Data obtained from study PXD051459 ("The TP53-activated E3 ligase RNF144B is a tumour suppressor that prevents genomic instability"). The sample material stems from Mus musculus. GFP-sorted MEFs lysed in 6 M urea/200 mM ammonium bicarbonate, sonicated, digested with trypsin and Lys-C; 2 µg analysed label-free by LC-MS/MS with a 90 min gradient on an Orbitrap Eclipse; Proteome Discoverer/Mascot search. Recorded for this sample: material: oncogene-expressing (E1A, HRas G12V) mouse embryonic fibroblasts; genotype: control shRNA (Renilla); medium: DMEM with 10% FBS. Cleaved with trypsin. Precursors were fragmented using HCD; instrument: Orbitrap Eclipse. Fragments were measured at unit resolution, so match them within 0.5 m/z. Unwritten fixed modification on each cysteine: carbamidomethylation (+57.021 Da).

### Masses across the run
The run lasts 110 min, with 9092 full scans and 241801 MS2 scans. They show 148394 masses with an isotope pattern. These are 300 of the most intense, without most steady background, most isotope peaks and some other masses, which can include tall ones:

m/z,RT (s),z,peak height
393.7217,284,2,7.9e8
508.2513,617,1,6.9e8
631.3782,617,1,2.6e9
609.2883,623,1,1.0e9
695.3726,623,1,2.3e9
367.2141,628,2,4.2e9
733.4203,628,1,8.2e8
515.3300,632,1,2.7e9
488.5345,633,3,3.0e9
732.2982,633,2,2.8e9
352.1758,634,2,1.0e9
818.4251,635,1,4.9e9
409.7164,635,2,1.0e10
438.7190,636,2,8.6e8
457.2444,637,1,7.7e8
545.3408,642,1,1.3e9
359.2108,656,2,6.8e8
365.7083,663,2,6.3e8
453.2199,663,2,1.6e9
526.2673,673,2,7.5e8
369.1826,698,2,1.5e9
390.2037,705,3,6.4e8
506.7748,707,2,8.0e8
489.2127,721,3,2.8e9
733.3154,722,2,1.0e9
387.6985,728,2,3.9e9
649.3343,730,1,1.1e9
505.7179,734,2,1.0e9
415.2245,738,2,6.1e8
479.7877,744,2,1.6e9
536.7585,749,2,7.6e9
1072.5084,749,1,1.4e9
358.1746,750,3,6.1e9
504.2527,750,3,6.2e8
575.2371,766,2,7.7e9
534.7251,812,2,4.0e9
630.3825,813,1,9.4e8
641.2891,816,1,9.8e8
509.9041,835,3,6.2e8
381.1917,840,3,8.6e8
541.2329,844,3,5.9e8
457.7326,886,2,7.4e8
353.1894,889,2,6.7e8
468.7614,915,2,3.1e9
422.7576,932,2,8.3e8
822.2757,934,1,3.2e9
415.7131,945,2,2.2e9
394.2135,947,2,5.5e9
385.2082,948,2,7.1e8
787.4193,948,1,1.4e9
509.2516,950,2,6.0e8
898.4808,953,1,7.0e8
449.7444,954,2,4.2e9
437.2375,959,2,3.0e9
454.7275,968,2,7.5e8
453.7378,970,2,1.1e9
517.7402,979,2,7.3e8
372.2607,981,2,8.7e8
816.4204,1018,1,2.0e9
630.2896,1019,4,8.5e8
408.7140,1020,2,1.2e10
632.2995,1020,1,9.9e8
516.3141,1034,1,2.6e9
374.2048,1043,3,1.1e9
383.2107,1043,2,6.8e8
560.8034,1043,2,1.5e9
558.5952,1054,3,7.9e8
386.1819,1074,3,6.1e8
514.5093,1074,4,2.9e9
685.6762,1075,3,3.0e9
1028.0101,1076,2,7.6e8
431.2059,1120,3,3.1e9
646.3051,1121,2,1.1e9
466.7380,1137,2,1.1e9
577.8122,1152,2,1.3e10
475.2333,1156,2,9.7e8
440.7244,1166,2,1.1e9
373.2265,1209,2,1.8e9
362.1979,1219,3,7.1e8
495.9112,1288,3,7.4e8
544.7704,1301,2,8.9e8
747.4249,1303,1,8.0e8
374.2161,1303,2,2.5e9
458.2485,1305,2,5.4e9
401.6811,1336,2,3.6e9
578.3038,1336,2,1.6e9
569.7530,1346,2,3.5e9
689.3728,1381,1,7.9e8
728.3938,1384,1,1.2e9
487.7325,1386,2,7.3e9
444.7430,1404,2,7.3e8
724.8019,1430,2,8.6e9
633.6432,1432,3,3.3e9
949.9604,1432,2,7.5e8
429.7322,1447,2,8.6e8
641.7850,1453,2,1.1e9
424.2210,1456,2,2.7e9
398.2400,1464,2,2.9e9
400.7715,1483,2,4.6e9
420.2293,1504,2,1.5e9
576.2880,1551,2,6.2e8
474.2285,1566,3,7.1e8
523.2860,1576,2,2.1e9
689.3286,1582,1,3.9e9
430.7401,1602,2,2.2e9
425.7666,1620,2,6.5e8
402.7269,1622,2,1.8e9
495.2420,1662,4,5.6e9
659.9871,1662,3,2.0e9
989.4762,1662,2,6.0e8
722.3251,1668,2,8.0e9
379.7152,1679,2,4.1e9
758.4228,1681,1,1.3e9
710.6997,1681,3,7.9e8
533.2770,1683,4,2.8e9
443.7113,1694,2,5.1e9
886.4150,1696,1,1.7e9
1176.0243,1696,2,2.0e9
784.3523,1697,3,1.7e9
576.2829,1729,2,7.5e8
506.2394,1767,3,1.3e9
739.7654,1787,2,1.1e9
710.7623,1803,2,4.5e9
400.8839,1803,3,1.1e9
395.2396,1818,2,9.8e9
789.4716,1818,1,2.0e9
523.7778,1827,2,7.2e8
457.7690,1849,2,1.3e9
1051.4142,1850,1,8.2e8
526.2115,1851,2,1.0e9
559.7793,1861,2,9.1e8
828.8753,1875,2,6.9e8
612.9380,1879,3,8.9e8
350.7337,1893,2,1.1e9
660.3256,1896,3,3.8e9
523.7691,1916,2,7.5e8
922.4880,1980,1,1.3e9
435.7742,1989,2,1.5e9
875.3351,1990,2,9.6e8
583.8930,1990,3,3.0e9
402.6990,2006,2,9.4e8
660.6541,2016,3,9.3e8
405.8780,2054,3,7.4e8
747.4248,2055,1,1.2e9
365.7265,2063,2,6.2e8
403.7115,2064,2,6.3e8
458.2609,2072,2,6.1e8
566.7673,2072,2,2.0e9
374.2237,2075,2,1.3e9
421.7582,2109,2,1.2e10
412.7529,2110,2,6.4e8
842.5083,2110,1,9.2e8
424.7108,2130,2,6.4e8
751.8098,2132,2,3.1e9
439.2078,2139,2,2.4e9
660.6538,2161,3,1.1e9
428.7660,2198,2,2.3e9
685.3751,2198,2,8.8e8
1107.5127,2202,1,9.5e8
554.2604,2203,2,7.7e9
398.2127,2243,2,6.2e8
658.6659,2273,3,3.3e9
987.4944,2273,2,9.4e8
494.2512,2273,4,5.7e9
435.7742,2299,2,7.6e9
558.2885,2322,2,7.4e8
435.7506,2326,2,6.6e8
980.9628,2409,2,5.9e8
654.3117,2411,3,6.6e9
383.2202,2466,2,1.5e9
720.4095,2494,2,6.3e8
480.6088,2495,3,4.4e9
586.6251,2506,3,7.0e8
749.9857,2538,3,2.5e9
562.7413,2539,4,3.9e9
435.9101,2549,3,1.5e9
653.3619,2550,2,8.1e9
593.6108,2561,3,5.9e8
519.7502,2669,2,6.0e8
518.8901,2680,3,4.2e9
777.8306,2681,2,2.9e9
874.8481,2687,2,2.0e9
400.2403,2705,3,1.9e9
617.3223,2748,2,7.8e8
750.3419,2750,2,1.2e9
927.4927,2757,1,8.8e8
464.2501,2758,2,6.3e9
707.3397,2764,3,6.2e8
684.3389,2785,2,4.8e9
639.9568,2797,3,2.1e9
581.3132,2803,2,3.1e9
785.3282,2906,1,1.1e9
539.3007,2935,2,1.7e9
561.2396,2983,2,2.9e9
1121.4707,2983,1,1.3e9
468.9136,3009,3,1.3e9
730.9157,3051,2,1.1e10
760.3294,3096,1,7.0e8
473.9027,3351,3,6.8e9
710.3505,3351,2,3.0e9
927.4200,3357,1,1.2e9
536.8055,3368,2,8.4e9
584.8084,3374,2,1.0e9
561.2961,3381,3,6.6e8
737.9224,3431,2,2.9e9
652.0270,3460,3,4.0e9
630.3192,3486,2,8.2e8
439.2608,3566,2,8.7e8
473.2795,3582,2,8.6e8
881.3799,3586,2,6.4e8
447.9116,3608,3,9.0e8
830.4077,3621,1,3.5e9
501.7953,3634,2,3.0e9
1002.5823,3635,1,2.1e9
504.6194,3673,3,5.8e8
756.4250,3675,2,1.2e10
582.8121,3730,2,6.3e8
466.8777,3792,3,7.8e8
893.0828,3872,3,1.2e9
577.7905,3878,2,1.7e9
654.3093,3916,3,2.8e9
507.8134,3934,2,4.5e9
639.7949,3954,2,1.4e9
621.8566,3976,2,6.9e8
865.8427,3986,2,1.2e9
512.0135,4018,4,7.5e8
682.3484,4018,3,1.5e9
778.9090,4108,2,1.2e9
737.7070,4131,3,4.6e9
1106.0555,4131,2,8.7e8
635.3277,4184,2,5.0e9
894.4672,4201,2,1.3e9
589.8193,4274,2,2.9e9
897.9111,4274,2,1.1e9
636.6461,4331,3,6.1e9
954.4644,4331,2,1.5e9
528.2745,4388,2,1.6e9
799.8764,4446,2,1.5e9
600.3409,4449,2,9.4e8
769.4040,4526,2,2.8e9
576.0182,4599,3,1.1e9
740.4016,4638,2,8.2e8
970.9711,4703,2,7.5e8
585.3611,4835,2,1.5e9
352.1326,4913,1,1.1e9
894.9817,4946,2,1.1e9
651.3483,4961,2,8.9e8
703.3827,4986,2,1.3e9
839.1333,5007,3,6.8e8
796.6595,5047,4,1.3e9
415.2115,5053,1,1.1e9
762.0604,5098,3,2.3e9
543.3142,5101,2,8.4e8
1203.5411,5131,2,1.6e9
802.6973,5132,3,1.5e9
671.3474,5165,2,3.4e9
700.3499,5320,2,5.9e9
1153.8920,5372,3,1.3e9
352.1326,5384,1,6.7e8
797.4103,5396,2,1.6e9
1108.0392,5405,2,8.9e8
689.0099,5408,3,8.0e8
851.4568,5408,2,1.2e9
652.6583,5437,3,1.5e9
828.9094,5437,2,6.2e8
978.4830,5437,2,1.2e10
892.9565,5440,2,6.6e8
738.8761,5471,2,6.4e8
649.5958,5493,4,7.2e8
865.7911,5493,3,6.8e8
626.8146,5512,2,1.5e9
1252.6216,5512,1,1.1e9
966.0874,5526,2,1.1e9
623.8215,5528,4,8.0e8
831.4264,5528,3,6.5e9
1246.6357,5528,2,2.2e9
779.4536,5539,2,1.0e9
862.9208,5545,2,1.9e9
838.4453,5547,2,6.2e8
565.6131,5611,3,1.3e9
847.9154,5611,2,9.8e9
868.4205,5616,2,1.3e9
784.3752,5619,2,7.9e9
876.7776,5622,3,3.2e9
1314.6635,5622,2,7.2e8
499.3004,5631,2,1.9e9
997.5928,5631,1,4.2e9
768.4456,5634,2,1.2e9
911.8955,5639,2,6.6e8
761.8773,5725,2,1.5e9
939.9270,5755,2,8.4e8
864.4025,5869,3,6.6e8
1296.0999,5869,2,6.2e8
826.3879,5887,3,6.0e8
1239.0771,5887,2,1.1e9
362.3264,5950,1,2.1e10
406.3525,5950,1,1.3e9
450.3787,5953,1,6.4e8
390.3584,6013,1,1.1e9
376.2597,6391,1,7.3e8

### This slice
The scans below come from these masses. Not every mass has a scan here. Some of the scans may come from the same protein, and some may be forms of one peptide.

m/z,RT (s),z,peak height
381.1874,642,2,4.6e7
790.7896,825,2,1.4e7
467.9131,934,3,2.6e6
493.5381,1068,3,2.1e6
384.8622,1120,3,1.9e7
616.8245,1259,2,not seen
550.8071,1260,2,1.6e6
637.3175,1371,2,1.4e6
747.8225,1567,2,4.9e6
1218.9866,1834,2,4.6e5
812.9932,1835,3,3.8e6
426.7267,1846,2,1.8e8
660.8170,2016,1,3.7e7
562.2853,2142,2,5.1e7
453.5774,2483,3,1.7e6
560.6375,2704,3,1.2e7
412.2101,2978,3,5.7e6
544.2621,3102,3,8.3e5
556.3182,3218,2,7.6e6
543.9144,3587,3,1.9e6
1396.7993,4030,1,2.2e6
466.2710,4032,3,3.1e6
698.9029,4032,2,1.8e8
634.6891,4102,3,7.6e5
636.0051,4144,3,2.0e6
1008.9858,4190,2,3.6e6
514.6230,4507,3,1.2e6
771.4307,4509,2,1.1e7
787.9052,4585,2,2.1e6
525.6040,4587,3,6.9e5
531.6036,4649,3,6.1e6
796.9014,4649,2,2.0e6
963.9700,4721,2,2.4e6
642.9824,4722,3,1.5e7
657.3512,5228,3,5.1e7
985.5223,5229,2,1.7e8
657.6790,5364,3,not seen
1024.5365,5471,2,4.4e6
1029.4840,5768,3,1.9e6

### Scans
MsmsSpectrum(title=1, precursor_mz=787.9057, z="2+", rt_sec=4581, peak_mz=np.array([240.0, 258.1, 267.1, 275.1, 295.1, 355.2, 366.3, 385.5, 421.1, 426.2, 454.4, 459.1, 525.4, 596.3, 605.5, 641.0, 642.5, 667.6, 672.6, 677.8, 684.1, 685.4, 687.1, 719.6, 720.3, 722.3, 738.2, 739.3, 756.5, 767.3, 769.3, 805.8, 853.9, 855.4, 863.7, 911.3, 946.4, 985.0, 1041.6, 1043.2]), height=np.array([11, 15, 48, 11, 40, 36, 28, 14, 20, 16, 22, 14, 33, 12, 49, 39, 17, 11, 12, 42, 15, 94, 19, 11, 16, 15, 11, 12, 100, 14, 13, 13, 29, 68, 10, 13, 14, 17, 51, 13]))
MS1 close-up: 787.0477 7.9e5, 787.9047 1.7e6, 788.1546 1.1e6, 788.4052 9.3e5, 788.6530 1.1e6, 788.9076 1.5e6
Likeliest peptide: MYAPAWVAPEALQK 99%
What each peak is: 258.1 = y2-NH3, 267.1 = a2, 275.1 = y2, 295.1 = b2, 605.5 = y11(2+), 641.0 = y12(2+), 685.4 = y6, 720.3 = b6, 722.3 = y13(2+), 756.5 = y7, 855.4 = y8, 1041.6 = y9

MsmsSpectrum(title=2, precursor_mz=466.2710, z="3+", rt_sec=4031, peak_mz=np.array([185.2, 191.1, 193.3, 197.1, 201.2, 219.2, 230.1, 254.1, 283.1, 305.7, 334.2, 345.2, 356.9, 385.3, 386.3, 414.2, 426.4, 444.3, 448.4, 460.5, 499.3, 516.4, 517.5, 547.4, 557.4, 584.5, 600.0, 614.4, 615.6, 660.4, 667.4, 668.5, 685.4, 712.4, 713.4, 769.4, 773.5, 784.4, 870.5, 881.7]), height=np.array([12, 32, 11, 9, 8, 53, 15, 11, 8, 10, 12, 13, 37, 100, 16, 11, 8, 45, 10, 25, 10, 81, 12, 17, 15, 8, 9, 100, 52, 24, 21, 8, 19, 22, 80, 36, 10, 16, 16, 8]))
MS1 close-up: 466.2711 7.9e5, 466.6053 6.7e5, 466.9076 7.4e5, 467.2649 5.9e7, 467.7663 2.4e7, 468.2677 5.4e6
Likeliest peptide: LATQLTGPVMPIR 99%
What each peak is: 185.2 = b2, 193.3 = y3(2+), 305.7 = b6-H2O(2+), 334.2 = b7-H2O(2+), 356.9 = y6(2+), 385.3 = y3, 414.2 = b4, 460.5 = p-H2O(3+), 499.3 = y4-NH3 or a5, 516.4 = y4, 517.5 = y4 isotope, 667.4 = b7-H2O, 668.5 = b7-H2O isotope, 685.4 = b7, 712.4 = y6, 769.4 = y7, 870.5 = y8, 881.7 = b9

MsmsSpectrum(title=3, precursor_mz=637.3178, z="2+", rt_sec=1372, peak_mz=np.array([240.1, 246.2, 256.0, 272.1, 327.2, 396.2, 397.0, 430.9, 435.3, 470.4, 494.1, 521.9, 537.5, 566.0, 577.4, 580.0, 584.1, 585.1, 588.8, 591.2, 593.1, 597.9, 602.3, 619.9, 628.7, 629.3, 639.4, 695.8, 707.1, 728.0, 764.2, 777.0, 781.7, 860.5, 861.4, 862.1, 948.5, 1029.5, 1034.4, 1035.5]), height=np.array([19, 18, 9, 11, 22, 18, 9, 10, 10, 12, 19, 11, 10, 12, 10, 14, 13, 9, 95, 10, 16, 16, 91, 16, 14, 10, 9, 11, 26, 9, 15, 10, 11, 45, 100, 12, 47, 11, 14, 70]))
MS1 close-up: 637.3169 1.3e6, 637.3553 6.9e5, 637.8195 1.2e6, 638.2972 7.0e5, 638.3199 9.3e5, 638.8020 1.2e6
Likeliest peptide: APASSPSVSEDVK 99%
What each peak is: 240.1 = b3, 246.2 = y2, 327.2 = b4, 396.2 = b5-H2O, 430.9 = y8(2+), 577.4 = y5, 860.5 = y8, 1034.4 = y10

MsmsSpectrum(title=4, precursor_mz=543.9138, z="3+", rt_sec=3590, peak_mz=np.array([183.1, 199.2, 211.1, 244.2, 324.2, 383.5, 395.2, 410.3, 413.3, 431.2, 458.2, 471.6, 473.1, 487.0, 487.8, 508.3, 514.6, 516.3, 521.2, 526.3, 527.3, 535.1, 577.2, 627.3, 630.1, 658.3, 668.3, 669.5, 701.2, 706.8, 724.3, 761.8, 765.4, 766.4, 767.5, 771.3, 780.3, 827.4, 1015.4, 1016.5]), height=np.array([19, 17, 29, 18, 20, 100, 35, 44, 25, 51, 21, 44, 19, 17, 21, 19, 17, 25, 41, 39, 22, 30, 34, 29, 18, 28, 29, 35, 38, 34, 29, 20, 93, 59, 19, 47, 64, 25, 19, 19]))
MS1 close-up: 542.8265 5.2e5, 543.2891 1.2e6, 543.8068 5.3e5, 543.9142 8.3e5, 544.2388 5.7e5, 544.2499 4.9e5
Likeliest peptide: AGTFTHSYPFCWR 99%
What each peak is: 383.5 = y5(2+), 508.3 = y7(2+), 521.2 = y3, 577.2 = y8(2+), 627.3 = y9(2+), 668.3 = y4, 701.2 = y10(2+), 765.4 = y5, 766.4 = y5 isotope, 780.3 = y12(2+), 1015.4 = y7

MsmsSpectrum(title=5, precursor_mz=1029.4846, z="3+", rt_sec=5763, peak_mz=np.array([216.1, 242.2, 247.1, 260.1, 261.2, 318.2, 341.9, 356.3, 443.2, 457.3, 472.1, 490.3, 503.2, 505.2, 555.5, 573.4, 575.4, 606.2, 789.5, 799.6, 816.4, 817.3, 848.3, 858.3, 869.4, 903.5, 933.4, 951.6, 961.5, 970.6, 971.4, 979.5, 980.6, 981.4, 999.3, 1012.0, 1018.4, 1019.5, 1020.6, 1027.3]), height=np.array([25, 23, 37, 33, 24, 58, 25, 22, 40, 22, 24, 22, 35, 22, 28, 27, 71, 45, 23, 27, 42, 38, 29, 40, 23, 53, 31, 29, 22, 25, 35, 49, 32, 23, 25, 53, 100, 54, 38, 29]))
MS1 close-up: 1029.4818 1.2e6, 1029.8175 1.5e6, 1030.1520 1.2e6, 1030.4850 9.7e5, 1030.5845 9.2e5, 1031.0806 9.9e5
Likeliest peptide: YPDETPLYEIFSQENLEDNDVSDILK 90%
What each peak is: 242.2 = y2-H2O, 260.1 = y2, 356.3 = y3-NH3, 490.3 = b8(2+), 505.2 = b4, 575.4 = y5, 606.2 = b5, 789.5 = y7, 816.4 = b7 or y14(2+), 848.3 = b14-H2O(2+) or b14-NH3(2+), 903.5 = y8, 933.4 = y16(2+), 961.5 = b16-H2O(2+) or b8-H2O, 970.6 = b16(2+), 979.5 = b8, 980.6 = b8 isotope, 1018.4 = y9, 1019.5 = y9 isotope

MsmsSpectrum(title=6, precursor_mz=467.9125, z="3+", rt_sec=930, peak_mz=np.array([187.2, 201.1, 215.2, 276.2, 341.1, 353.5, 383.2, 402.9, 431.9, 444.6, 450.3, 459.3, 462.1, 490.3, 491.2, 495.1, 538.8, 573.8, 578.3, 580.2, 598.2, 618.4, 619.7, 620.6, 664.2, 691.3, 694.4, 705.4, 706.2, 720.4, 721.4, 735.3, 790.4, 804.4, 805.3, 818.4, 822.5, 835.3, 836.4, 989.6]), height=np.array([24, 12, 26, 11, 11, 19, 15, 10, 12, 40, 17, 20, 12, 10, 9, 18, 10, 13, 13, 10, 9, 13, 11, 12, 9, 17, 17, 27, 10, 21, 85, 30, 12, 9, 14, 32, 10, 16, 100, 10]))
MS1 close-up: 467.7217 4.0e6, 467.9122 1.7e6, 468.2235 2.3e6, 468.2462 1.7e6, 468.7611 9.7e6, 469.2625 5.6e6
Likeliest peptide: APASSPSVSEDVKK 90%
What each peak is: 402.9 = y7(2+), 444.6 = y13(3+), 462.1 = p-H2O(3+), 495.1 = y9(2+), 580.2 = b7-H2O, 598.2 = b7, 618.4 = y5, 705.4 = y6, 706.2 = y6 isotope, 804.4 = y7

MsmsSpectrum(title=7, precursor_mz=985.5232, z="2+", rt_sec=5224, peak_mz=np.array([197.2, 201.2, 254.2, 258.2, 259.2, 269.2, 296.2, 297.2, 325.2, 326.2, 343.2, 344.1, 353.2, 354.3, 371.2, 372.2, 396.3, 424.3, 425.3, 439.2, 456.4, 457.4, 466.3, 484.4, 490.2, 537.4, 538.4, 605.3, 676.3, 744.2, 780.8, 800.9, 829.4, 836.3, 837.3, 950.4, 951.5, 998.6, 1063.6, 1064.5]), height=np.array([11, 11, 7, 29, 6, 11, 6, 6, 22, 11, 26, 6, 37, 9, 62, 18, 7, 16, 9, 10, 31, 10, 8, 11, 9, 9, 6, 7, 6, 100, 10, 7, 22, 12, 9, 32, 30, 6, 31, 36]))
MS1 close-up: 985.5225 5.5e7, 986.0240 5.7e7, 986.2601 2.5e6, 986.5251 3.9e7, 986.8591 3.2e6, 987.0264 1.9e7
Likeliest peptide: ISLGLPVGAVINCADNTGAK 90%
What each peak is: 201.2 = b2, 258.2 = y3-NH3, 296.2 = b3-H2O, 343.2 = a4, 353.2 = b4-H2O, 354.3 = b4-H2O isotope, 371.2 = b4, 372.2 = b4 isotope, 456.4 = a5, 466.3 = b5-H2O, 484.4 = b5, 490.2 = y5, 605.3 = y6, 676.3 = y7, 744.2 = y15(2+), 836.3 = y8, 950.4 = y9, 1063.6 = y10

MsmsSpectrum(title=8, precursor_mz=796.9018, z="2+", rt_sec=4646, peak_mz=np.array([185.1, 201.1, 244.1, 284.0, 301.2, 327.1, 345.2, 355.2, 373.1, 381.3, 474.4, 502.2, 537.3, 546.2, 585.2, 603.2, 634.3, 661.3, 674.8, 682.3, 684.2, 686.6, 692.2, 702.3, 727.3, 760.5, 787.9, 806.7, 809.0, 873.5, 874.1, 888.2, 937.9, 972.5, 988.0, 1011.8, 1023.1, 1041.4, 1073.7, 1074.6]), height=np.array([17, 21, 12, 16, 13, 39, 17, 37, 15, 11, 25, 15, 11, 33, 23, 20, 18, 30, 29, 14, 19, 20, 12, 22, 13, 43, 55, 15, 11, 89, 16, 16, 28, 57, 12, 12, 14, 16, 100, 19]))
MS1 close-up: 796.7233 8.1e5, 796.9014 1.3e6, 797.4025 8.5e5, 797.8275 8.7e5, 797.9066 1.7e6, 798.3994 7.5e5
Likeliest peptide: EN(deam)GAFTVLVDHYVK 90%
What each peak is: 284.0 = b3-H2O, 345.2 = a4, 355.2 = b4-H2O, 373.1 = b4, 502.2 = b5-H2O, 537.3 = y9(2+), 546.2 = y4, 603.2 = b6-H2O, 661.3 = y5, 674.8 = y12(2+) or b12(2+), 702.3 = b7-H2O, 760.5 = y6, 787.9 = p-H2O(2+), 873.5 = y7, 972.5 = y8, 1073.7 = y9, 1074.6 = y9 isotope

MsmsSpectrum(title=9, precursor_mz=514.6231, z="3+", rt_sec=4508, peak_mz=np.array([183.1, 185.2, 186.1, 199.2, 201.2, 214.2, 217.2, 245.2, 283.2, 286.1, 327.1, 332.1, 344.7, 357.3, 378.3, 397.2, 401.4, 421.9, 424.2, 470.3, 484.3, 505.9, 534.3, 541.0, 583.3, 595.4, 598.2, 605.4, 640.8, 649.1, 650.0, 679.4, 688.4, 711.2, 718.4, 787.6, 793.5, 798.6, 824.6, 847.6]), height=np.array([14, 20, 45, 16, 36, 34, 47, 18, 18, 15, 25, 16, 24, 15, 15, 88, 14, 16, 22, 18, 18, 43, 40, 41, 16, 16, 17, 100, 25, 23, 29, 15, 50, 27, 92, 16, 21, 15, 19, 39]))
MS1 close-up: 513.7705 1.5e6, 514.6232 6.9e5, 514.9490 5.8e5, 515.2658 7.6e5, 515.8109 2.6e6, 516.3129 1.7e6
Likeliest peptide: NVIVN(deam)GLILASDGQK 95%
What each peak is: 186.1 = a2, 214.2 = b2, 327.1 = b3, 332.1 = y3, 534.3 = y5, 598.2 = b6, 605.4 = y6, 711.2 = b7, 718.4 = y7, 824.6 = b8

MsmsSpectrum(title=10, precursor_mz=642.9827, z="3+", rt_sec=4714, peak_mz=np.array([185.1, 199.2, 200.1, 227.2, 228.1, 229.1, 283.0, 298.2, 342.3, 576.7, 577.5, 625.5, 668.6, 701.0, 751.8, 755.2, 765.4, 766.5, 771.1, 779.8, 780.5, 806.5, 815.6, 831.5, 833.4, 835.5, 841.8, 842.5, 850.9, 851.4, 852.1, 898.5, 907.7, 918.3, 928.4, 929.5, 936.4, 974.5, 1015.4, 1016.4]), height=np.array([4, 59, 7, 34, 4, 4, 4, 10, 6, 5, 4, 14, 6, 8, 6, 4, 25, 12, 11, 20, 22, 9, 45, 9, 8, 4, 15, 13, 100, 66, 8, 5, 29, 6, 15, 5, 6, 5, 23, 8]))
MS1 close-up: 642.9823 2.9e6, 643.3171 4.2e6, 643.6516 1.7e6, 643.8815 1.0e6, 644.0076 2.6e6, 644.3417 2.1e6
Compared with scan 4, the neutral mass is about 297.21 Da heavier. Recurring here: scan 4's y5, y7 and y10(2+).
Likeliest peptide: LLAAGTFTHSYPFCWR 99%
What each peak is: 185.1 = b4(2+), 199.2 = a2, 227.2 = b2, 298.2 = b3, 576.7 = y8(2+), 701.0 = y10(2+), 765.4 = y5, 766.5 = y5 isotope, 771.1 = y12-H2O(2+), 779.8 = y12(2+), 806.5 = y13-H2O(2+), 815.6 = y13(2+), 841.8 = y14-H2O(2+), 850.9 = y14(2+), 898.5 = y15-H2O(2+), 907.7 = y15(2+), 928.4 = y6, 929.5 = y6 isotope, 1015.4 = y7, 1016.4 = y7 isotope

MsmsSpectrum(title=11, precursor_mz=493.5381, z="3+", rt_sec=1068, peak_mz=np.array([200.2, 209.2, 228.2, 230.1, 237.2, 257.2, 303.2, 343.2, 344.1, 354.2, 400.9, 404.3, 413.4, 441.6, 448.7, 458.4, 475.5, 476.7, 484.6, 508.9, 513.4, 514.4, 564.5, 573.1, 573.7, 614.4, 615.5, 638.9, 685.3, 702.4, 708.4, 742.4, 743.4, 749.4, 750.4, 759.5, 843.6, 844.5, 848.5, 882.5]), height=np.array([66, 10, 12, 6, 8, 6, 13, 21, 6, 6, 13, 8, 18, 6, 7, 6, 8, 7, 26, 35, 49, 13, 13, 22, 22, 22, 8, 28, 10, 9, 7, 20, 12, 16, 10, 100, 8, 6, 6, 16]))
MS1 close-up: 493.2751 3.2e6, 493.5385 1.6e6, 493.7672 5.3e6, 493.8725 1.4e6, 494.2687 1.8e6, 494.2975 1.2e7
Likeliest peptide: DSMETDDCPRPR 99%
What each peak is: 343.2 = y5(2+), 400.9 = y6(2+), 458.4 = y7(2+), 508.9 = y8(2+), 564.5 = y9-H2O(2+) or b5, 573.7 = y9(2+), 638.9 = y10(2+), 685.3 = y5

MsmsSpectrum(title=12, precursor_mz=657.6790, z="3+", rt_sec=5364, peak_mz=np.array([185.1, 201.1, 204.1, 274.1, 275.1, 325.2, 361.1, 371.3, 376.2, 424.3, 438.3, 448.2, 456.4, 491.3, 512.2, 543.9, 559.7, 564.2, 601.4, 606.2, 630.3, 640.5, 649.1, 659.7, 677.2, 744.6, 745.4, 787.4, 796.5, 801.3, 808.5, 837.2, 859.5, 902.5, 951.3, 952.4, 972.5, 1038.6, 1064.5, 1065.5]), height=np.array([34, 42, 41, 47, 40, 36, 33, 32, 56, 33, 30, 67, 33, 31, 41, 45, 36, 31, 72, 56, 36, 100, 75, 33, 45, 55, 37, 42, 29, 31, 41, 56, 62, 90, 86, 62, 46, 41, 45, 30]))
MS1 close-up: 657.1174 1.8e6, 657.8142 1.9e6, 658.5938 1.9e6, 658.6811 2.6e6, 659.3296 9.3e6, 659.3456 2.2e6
Relative to scan 7, the neutral mass is about 0.98 Da heavier. Shared peaks include that scan's b2, b4 and y15(2+).
Likeliest peptide: ISLGLPVGAVINCADN(deam)TGAK 98%
What each peak is: 201.1 = b2, 275.1 = y3, 371.3 = b4, 376.2 = y4, 606.2 = y6, 677.2 = y7, 744.6 = y15(2+), 801.3 = y16(2+), 808.5 = b9, 837.2 = y8, 951.3 = y9, 952.4 = y9 isotope, 1064.5 = y10, 1065.5 = y10 isotope

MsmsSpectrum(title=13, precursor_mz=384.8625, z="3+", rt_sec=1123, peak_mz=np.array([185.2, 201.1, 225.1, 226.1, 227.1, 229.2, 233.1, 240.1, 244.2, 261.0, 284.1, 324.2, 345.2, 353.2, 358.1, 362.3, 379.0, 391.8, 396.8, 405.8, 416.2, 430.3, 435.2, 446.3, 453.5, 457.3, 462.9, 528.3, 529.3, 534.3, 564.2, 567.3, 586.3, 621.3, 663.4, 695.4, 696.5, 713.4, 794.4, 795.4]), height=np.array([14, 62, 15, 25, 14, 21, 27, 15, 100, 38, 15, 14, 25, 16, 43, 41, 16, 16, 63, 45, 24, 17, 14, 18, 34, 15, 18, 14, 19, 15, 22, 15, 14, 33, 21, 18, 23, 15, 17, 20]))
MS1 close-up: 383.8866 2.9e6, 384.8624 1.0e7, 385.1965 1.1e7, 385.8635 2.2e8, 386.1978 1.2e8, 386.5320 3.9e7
Likeliest peptide: PMEVEHSVPK 99%
What each peak is: 201.1 = a2, 226.1 = y2-H2O, 229.2 = b2, 233.1 = y6(3+), 244.2 = y2, 284.1 = y5(2+), 358.1 = b3, 362.3 = b6(2+), 379.0 = p-H2O(3+), 396.8 = b7-H2O(2+), 405.8 = b7(2+), 430.3 = y4, 446.3 = b8-H2O(2+), 457.3 = b4, 462.9 = y8(2+), 528.3 = y9(2+), 567.3 = y5, 586.3 = b5, 696.5 = y6, 795.4 = y7

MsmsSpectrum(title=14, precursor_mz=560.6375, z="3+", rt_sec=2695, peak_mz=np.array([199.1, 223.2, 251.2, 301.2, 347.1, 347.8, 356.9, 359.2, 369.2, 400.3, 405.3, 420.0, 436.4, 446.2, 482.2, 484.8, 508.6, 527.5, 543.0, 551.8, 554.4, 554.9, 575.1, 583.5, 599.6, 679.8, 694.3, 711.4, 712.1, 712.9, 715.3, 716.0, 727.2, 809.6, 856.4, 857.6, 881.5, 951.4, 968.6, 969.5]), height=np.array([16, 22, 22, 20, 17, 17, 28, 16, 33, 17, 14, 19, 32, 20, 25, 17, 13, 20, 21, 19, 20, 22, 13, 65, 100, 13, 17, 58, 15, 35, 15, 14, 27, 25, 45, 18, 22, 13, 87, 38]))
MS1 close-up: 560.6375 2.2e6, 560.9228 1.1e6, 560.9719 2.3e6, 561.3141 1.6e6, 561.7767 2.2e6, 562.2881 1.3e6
Likeliest peptide: HIANYISGIQTIGHR 99%
What each peak is: 223.2 = a2, 251.2 = b2, 356.9 = b6(2+), 369.2 = y3, 400.3 = b7(2+), 420.0 = b8-H2O(2+), 436.4 = b4, 482.2 = y4, 484.8 = y9(2+), 554.9 = p-H2O(3+), 679.8 = y12(2+), 711.4 = y6, 715.3 = y13(2+), 856.4 = b8, 857.6 = b8 isotope, 881.5 = y8, 968.6 = y9

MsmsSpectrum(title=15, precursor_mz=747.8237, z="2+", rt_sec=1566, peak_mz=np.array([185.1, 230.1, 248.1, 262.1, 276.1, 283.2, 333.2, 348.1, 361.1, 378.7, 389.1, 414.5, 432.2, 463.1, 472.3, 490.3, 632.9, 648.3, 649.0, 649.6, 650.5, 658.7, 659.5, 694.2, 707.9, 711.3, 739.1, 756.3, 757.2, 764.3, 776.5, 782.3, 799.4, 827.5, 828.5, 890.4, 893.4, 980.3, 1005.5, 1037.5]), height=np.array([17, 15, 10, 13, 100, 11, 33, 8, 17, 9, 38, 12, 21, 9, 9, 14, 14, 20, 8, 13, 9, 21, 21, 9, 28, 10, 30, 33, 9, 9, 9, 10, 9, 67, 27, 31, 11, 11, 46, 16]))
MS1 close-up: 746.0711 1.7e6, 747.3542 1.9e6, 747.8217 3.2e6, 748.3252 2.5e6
Likeliest peptide: CDITDNQSEVADK 99%
What each peak is: 248.1 = a2, 262.1 = y2, 276.1 = b2, 333.2 = y3, 361.1 = a3, 389.1 = b3, 432.2 = y4, 472.3 = b4-H2O, 490.3 = b4, 648.3 = y6, 739.1 = p-H2O(2+), 776.5 = y7, 890.4 = y8, 1005.5 = y9

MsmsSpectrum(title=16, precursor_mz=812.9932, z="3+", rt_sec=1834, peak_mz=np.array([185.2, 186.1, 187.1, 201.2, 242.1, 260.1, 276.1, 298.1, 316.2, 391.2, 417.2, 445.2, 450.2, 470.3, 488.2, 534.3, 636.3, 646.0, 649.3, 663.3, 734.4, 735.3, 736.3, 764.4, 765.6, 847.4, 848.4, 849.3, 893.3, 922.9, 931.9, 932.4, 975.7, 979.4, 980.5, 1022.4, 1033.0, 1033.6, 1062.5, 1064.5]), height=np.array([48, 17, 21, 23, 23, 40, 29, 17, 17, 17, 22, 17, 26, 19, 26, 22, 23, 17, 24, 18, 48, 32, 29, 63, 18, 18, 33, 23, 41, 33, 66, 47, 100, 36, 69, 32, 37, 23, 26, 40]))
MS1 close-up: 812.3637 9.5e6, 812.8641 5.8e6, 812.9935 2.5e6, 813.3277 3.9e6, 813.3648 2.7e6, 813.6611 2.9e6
Likeliest peptide: N(deam)GSLDSPGKQDAEDEEDEEDEK 85%
What each peak is: 187.1 = b4(2+) or y3-H2O(2+), 242.1 = b3-H2O, 260.1 = b3, 276.1 = y2, 391.2 = y3, 488.2 = b5, 649.3 = y5, 764.4 = y6, 893.3 = y7, 931.9 = y16(2+), 975.7 = y17(2+), 1022.4 = y8, 1033.0 = y18(2+)

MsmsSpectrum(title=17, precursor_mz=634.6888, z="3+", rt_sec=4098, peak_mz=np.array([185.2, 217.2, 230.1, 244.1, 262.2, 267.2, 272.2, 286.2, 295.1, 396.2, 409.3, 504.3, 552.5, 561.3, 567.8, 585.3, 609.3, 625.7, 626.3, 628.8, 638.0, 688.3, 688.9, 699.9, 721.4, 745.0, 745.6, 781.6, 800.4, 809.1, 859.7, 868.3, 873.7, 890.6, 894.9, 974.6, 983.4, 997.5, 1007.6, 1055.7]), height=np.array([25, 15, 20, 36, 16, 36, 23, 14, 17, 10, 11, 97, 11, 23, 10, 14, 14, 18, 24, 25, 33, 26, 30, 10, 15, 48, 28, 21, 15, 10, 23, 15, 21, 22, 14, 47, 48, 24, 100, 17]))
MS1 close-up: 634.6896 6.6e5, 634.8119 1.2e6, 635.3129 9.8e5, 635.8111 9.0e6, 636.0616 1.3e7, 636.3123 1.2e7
Against scan 2, the neutral mass is about 505.25 Da heavier. Shared peaks include scan 2's b2. Shifted by that mass, divided by the ion's charge: that scan's y3 to 890.6 (y7 here), y6(2+) to 609.3 (y10(2+) here).
Likeliest peptide: LATQLTGPVMPIRN(deam)VYK 95%
What each peak is: 185.2 = b2, 286.2 = b3, 396.2 = b4-H2O, 409.3 = y3, 561.3 = y9(2+), 609.3 = y10(2+), 638.0 = y11(2+), 688.9 = y12(2+), 745.0 = y13(2+), 809.1 = y14(2+), 859.7 = y15(2+), 890.6 = y7, 894.9 = y16(2+)

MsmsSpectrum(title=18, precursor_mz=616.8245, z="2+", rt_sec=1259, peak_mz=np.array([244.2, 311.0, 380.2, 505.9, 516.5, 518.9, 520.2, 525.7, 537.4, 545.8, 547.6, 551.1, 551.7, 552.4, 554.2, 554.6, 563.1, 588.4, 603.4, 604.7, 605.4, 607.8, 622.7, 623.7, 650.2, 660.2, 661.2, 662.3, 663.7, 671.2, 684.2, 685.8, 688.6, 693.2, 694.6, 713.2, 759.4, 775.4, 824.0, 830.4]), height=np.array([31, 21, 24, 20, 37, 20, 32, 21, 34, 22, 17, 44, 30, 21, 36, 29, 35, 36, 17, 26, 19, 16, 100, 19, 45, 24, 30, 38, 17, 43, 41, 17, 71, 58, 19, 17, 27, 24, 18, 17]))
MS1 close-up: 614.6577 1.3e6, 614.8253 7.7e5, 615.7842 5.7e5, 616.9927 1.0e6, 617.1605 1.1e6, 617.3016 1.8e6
Likeliest peptide: no reliable match

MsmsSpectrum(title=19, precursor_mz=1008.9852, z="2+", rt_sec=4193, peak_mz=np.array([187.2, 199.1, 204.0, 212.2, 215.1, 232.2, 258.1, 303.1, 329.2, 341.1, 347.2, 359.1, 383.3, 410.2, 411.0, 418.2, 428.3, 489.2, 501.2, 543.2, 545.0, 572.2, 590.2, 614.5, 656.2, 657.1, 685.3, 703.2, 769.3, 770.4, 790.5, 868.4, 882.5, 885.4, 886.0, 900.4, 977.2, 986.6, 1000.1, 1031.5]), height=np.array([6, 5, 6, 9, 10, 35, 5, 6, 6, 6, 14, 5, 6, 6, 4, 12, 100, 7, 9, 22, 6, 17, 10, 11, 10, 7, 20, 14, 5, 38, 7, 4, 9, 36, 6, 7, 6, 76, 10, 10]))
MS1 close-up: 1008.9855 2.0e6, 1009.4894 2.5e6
Likeliest peptide: ACADATLSQITN(deam)NIDPVGR 80%; else ACADATLSQITNN(deam)IDPVGR 5%
What each peak is (first sequence): 204.0 = a2, 215.1 = y2-NH3 or b2-NH3, 232.2 = y2 or b2, 303.1 = b3, 410.2 = y4-H2O, 418.2 = b4, 428.3 = y4, 489.2 = b5, 543.2 = y5, 572.2 = b6-H2O, 590.2 = b6, 614.5 = y11(2+), 656.2 = y6, 685.3 = b7-H2O, 703.2 = b7, 770.4 = y7, 790.5 = b8, 868.4 = y8-NH3, 885.4 = y8, 900.4 = b9-H2O, 986.6 = y9, 1000.1 = p-H2O(2+), 1031.5 = b10

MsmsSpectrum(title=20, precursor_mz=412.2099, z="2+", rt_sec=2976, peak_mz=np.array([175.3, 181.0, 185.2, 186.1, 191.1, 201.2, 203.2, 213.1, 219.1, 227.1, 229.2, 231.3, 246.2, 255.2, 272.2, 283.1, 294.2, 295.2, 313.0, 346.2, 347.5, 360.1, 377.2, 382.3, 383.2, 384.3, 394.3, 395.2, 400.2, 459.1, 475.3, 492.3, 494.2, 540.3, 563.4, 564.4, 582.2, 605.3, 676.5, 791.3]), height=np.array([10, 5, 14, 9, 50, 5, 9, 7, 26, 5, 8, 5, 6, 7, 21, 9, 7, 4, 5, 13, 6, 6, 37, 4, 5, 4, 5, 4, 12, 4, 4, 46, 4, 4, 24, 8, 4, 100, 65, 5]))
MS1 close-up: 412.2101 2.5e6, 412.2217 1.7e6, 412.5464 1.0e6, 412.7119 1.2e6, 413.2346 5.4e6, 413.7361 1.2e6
Likeliest peptide: FALDMAR 95%
What each peak is: 175.3 = y1, 191.1 = a2, 201.2 = b2-H2O, 219.1 = b2, 229.2 = y2-NH3, 246.2 = y2, 377.2 = y3, 475.3 = y4-NH3, 492.3 = y4, 605.3 = y5, 676.5 = y6

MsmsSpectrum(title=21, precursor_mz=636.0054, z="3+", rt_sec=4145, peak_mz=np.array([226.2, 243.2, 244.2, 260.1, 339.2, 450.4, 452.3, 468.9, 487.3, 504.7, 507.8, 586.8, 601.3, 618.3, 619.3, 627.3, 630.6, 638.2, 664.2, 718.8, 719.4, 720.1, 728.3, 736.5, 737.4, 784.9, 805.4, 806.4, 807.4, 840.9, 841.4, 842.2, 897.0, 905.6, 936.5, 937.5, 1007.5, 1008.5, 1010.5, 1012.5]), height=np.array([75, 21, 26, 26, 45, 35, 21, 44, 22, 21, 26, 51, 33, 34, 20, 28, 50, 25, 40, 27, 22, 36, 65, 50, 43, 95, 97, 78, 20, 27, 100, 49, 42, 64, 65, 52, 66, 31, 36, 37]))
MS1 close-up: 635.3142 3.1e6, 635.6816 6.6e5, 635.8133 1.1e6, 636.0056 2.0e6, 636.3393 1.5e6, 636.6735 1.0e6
Likeliest peptide: PQLLQGVYAMGFNRPSK 99%
What each peak is: 226.2 = b2, 244.2 = y4(2+), 339.2 = b3, 450.4 = b8(2+), 452.3 = b4, 468.9 = y8(2+), 487.3 = y4, 504.7 = y9(2+), 601.3 = y5, 664.2 = y12(2+), 718.8 = y13-H2O(2+), 728.3 = y13(2+), 736.5 = b7, 784.9 = y14(2+), 805.4 = y7, 841.4 = y15(2+), 936.5 = y8, 1007.5 = y9, 1008.5 = y9 isotope

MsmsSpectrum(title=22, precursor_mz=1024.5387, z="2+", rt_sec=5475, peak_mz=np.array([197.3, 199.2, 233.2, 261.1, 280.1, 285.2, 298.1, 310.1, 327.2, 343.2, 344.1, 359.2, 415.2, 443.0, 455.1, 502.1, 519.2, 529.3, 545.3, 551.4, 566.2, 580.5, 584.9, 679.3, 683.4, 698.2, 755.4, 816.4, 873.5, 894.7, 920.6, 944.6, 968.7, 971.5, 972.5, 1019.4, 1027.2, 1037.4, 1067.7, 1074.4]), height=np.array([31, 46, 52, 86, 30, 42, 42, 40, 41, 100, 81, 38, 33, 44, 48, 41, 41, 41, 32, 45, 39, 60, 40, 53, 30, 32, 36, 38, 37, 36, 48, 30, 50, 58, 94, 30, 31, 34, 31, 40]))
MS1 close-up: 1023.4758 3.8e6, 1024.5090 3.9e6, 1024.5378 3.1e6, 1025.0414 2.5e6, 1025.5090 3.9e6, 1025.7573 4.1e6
Likeliest peptide: FLLGNLTGFNPETDSVPVK 90%
What each peak is: 233.2 = a2, 261.1 = b2, 343.2 = y3, 529.3 = y5, 545.3 = b5, 816.4 = b8, 894.7 = y17(2+), 971.5 = y9

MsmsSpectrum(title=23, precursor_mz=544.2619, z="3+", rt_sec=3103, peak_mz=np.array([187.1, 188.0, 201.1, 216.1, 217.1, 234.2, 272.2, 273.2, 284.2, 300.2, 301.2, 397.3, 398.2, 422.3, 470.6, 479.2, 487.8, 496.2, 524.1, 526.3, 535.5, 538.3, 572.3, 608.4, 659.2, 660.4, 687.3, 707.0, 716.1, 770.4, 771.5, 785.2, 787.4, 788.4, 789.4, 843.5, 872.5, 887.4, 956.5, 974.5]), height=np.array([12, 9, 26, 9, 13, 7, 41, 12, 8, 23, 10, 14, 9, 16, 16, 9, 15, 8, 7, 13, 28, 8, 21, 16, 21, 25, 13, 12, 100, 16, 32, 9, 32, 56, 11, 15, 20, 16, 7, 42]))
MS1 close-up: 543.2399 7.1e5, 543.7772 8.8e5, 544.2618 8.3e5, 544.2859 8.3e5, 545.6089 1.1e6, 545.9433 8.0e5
Likeliest peptide: AEGGTGEEHDLFAGLK 85%; else GPYHAMMAARGGGAGAR 10%
What each peak is (first sequence): 201.1 = b2, 300.2 = y3-NH3, 535.5 = y5, 538.3 = p-H2O(3+), 608.4 = y11(2+), 659.2 = y12(2+), 687.3 = y13(2+), 707.0 = y14-H2O(2+), 716.1 = y14(2+), 771.5 = y15-H2O(2+)

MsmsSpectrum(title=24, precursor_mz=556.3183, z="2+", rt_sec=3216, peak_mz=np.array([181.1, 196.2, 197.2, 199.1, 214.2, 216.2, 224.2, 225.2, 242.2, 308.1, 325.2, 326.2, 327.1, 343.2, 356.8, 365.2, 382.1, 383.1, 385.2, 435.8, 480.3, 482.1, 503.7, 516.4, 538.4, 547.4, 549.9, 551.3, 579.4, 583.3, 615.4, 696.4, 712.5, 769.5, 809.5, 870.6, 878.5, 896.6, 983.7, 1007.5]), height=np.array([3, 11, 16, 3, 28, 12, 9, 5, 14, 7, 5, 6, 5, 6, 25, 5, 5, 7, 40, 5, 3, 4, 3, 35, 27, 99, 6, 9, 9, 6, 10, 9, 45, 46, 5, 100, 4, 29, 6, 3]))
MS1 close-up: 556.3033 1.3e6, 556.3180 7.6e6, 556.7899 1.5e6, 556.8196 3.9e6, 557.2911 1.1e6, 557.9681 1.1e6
Against scan 2, the neutral mass is about 285.17 Da lighter. Recurring here: scan 2's y3, y4, y6, y6(2+), y7 and y8.
Likeliest peptide: QLTGPVMPIR 99%
What each peak is: 214.2 = a2, 224.2 = b2-H2O, 242.2 = b2, 325.2 = b3-H2O, 326.2 = b3-NH3, 343.2 = b3, 356.8 = y6(2+), 383.1 = b4-NH3, 385.2 = y3, 435.8 = y8(2+), 480.3 = b5-NH3, 516.4 = y4, 547.4 = p-H2O(2+), 579.4 = b6-NH3, 615.4 = y5, 712.5 = y6, 769.5 = y7, 870.6 = y8, 983.7 = y9

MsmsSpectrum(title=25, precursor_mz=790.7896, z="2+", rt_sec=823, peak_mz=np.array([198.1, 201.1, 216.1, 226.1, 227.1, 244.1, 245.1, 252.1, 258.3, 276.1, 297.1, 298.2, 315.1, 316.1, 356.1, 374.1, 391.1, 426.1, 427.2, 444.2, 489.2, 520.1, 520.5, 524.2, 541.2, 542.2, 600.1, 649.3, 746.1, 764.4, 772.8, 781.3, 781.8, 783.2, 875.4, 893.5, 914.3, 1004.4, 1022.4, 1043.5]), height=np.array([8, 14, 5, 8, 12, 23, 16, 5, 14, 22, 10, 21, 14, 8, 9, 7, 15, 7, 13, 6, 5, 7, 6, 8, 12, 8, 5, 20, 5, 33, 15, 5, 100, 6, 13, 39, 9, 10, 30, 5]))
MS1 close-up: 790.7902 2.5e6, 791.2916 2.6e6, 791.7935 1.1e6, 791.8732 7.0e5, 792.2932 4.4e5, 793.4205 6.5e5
Relative to scan 16, this peptide measures about 856.39 Da lighter. Shared peaks include scan 16's y2, y3, y5, y6, y7 and y8.
Likeliest peptide: QDAEDEEDEEDEK 99%
What each peak is: 216.1 = a2, 226.1 = b2-H2O, 227.1 = b2-NH3, 244.1 = b2, 276.1 = y2, 297.1 = b3-H2O, 298.2 = b3-NH3, 315.1 = b3, 391.1 = y3, 426.1 = b4-H2O, 427.2 = b4-NH3, 444.2 = b4, 541.2 = b5-H2O, 649.3 = y5, 764.4 = y6, 781.8 = p-H2O(2+), 875.4 = y7-H2O, 893.5 = y7, 914.3 = b8-H2O, 1004.4 = y8-H2O, 1022.4 = y8, 1043.5 = b9-H2O

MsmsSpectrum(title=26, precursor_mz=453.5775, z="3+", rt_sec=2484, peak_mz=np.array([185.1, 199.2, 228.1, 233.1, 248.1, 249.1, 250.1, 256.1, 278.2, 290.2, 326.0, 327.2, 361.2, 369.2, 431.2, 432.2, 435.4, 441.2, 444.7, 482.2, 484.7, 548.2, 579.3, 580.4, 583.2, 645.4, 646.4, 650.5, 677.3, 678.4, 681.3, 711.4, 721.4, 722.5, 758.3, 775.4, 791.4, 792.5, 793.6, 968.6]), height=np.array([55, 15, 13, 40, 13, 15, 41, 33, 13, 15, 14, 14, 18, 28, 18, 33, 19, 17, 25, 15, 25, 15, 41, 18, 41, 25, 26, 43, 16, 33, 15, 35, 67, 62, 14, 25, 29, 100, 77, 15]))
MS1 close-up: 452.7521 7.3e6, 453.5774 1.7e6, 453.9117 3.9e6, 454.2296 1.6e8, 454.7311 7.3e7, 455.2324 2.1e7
Compared with scan 14, this peptide measures about 321.18 Da lighter. Shared peaks include scan 14's y3, y4, y6, y9 and y9(2+).
Likeliest peptide: NYISGIQTIGHR 99%
What each peak is: 185.1 = y3(2+), 250.1 = a2, 278.2 = b2, 361.2 = y10(3+), 369.2 = y3, 441.2 = y8(2+), 482.2 = y4, 484.7 = y9(2+), 583.2 = y5, 711.4 = y6, 758.3 = b7-H2O, 968.6 = y9

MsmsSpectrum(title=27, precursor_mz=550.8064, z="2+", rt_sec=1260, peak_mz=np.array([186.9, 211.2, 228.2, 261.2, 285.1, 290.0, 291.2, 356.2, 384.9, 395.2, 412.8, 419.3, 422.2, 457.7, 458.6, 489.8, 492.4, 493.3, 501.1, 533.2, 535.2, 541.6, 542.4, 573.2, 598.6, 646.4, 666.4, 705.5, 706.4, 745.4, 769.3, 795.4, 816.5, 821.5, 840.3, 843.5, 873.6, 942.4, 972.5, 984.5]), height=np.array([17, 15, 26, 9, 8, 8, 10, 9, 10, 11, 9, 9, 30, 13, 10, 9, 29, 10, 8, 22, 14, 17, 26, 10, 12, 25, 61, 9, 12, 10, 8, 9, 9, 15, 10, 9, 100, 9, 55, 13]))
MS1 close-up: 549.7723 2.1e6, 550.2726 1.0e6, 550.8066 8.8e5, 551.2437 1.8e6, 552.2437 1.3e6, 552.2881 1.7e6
Likeliest peptide: VQGAVNLQSGK 99%
What each peak is: 211.2 = b2-NH3, 228.2 = b2, 285.1 = b3, 291.2 = y3, 356.2 = b4, 419.3 = y4, 646.4 = y6, 745.4 = y7, 816.5 = y8, 873.6 = y9, 984.5 = y10-NH3

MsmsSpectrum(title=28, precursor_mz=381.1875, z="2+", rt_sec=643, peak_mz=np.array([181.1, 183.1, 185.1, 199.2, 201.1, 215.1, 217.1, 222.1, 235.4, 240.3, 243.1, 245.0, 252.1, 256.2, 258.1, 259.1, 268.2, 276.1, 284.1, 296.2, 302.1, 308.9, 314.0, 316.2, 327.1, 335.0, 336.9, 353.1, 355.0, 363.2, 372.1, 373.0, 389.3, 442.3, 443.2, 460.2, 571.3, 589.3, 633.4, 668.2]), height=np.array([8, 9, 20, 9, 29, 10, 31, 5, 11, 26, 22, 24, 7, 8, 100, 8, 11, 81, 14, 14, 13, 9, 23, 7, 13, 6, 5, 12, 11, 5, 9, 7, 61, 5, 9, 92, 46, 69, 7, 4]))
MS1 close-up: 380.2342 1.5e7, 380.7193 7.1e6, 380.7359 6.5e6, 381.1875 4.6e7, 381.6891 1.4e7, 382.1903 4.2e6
Likeliest peptide: GDEALEK 50%; else GDEAIEK 50%
What each peak is (first sequence): 258.1 = y2-H2O, 276.1 = y2, 284.1 = b3-H2O, 302.1 = b3, 372.1 = p-H2O(2+), 389.3 = y3, 442.3 = y4-H2O, 460.2 = y4, 589.3 = y5

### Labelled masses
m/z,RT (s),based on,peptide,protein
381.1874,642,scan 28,GDEALEK (I or L uncertain),Actr3 (or a close relative)
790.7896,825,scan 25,QDAEDEEDEEDEK,Nudc
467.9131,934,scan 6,APASSPSVSEDVKK,Slc4a1ap
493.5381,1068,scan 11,DSMETDDCPRPR,Nup188
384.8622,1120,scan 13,PMEVEHSVPK,Igf2bp3
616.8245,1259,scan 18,no label,-
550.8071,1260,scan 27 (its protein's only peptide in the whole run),VQGAVNLQSGK,Mknk1 (rests on one peptide)
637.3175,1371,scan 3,APASSPSVSEDVK,Slc4a1ap
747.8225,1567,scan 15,CDITDNQSEVADK,Nup93
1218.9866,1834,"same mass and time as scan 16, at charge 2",N(deam)GSLDSPGKQDAEDEEDEEDEK,Nudc
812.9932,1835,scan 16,N(deam)GSLDSPGKQDAEDEEDEEDEK,Nudc
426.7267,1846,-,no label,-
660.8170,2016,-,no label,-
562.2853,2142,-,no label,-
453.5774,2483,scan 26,NYISGIQTIGHR,Sf3b3
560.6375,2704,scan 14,HIANYISGIQTIGHR,Sf3b3
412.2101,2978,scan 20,FALDMAR,Ilk
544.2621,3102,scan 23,AEGGTGEEHDLFAGLK,-
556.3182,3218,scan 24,QLTGPVMPIR,Rpl13
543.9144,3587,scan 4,AGTFTHSYPFCWR,Iars1
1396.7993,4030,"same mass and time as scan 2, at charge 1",LATQLTGPVMPIR,Rpl13
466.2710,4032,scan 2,LATQLTGPVMPIR,Rpl13
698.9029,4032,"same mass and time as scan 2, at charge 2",LATQLTGPVMPIR,Rpl13
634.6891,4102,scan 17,LATQLTGPVMPIRN(deam)VYK,Rpl13
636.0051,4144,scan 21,PQLLQGVYAMGFNRPSK,Ddx19a
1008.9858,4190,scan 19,ACADATLSQITN(deam)NIDPVGR (site uncertain),Gnb1
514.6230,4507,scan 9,NVIVN(deam)GLILASDGQK,Iars1
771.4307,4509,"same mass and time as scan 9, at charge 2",NVIVN(deam)GLILASDGQK,Iars1
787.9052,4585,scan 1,MYAPAWVAPEALQK,Ilk
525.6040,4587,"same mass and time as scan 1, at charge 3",MYAPAWVAPEALQK,Ilk
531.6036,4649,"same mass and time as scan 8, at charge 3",EN(deam)GAFTVLVDHYVK,Iars1
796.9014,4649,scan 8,EN(deam)GAFTVLVDHYVK,Iars1
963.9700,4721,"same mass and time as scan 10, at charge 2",LLAAGTFTHSYPFCWR,Iars1
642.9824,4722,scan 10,LLAAGTFTHSYPFCWR,Iars1
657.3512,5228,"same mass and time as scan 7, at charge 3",ISLGLPVGAVINCADNTGAK,Rpl23
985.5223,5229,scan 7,ISLGLPVGAVINCADNTGAK,Rpl23
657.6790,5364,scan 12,ISLGLPVGAVINCADN(deam)TGAK,Rpl23
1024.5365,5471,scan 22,FLLGNLTGFNPETDSVPVK,Iars2
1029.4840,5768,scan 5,YPDETPLYEIFSQENLEDNDVSDILK,Rwdd1

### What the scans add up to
- Scans 1 and 20: 2 peptides of Scaffold protein ILK (Ilk, O55222). These scans cover residues 297-303 and 350-363 of its 452 residues.
- Scans 2, 17 and 24: 3 peptides of Large ribosomal subunit protein eL13 (Rpl13, P47963). These scans cover residues 146-162 of its 211 residues.
- Scans 3 and 6: 2 peptides of Solute carrier family 4 (anion exchanger), member 1, adaptor protein (Slc4a1ap, E9PX68). These scans cover residues 35-48 of its 744 residues.
- Scans 4, 8, 9 and 10: 4 peptides of Isoleucine--tRNA ligase, cytoplasmic (Iars1, Q8BU30). These scans cover residues 301-314, 387-402 and 586-600 of its 1262 residues.
- Scans 14 and 26: 2 peptides of Splicing factor 3B subunit 3 (Sf3b3, Q921M3). These scans cover residues 985-999 of its 1217 residues.
- Scans 16 and 25: 2 peptides of Nuclear migration protein nudC (Nudc, O35685). These scans cover residues 134-155 of its 332 residues.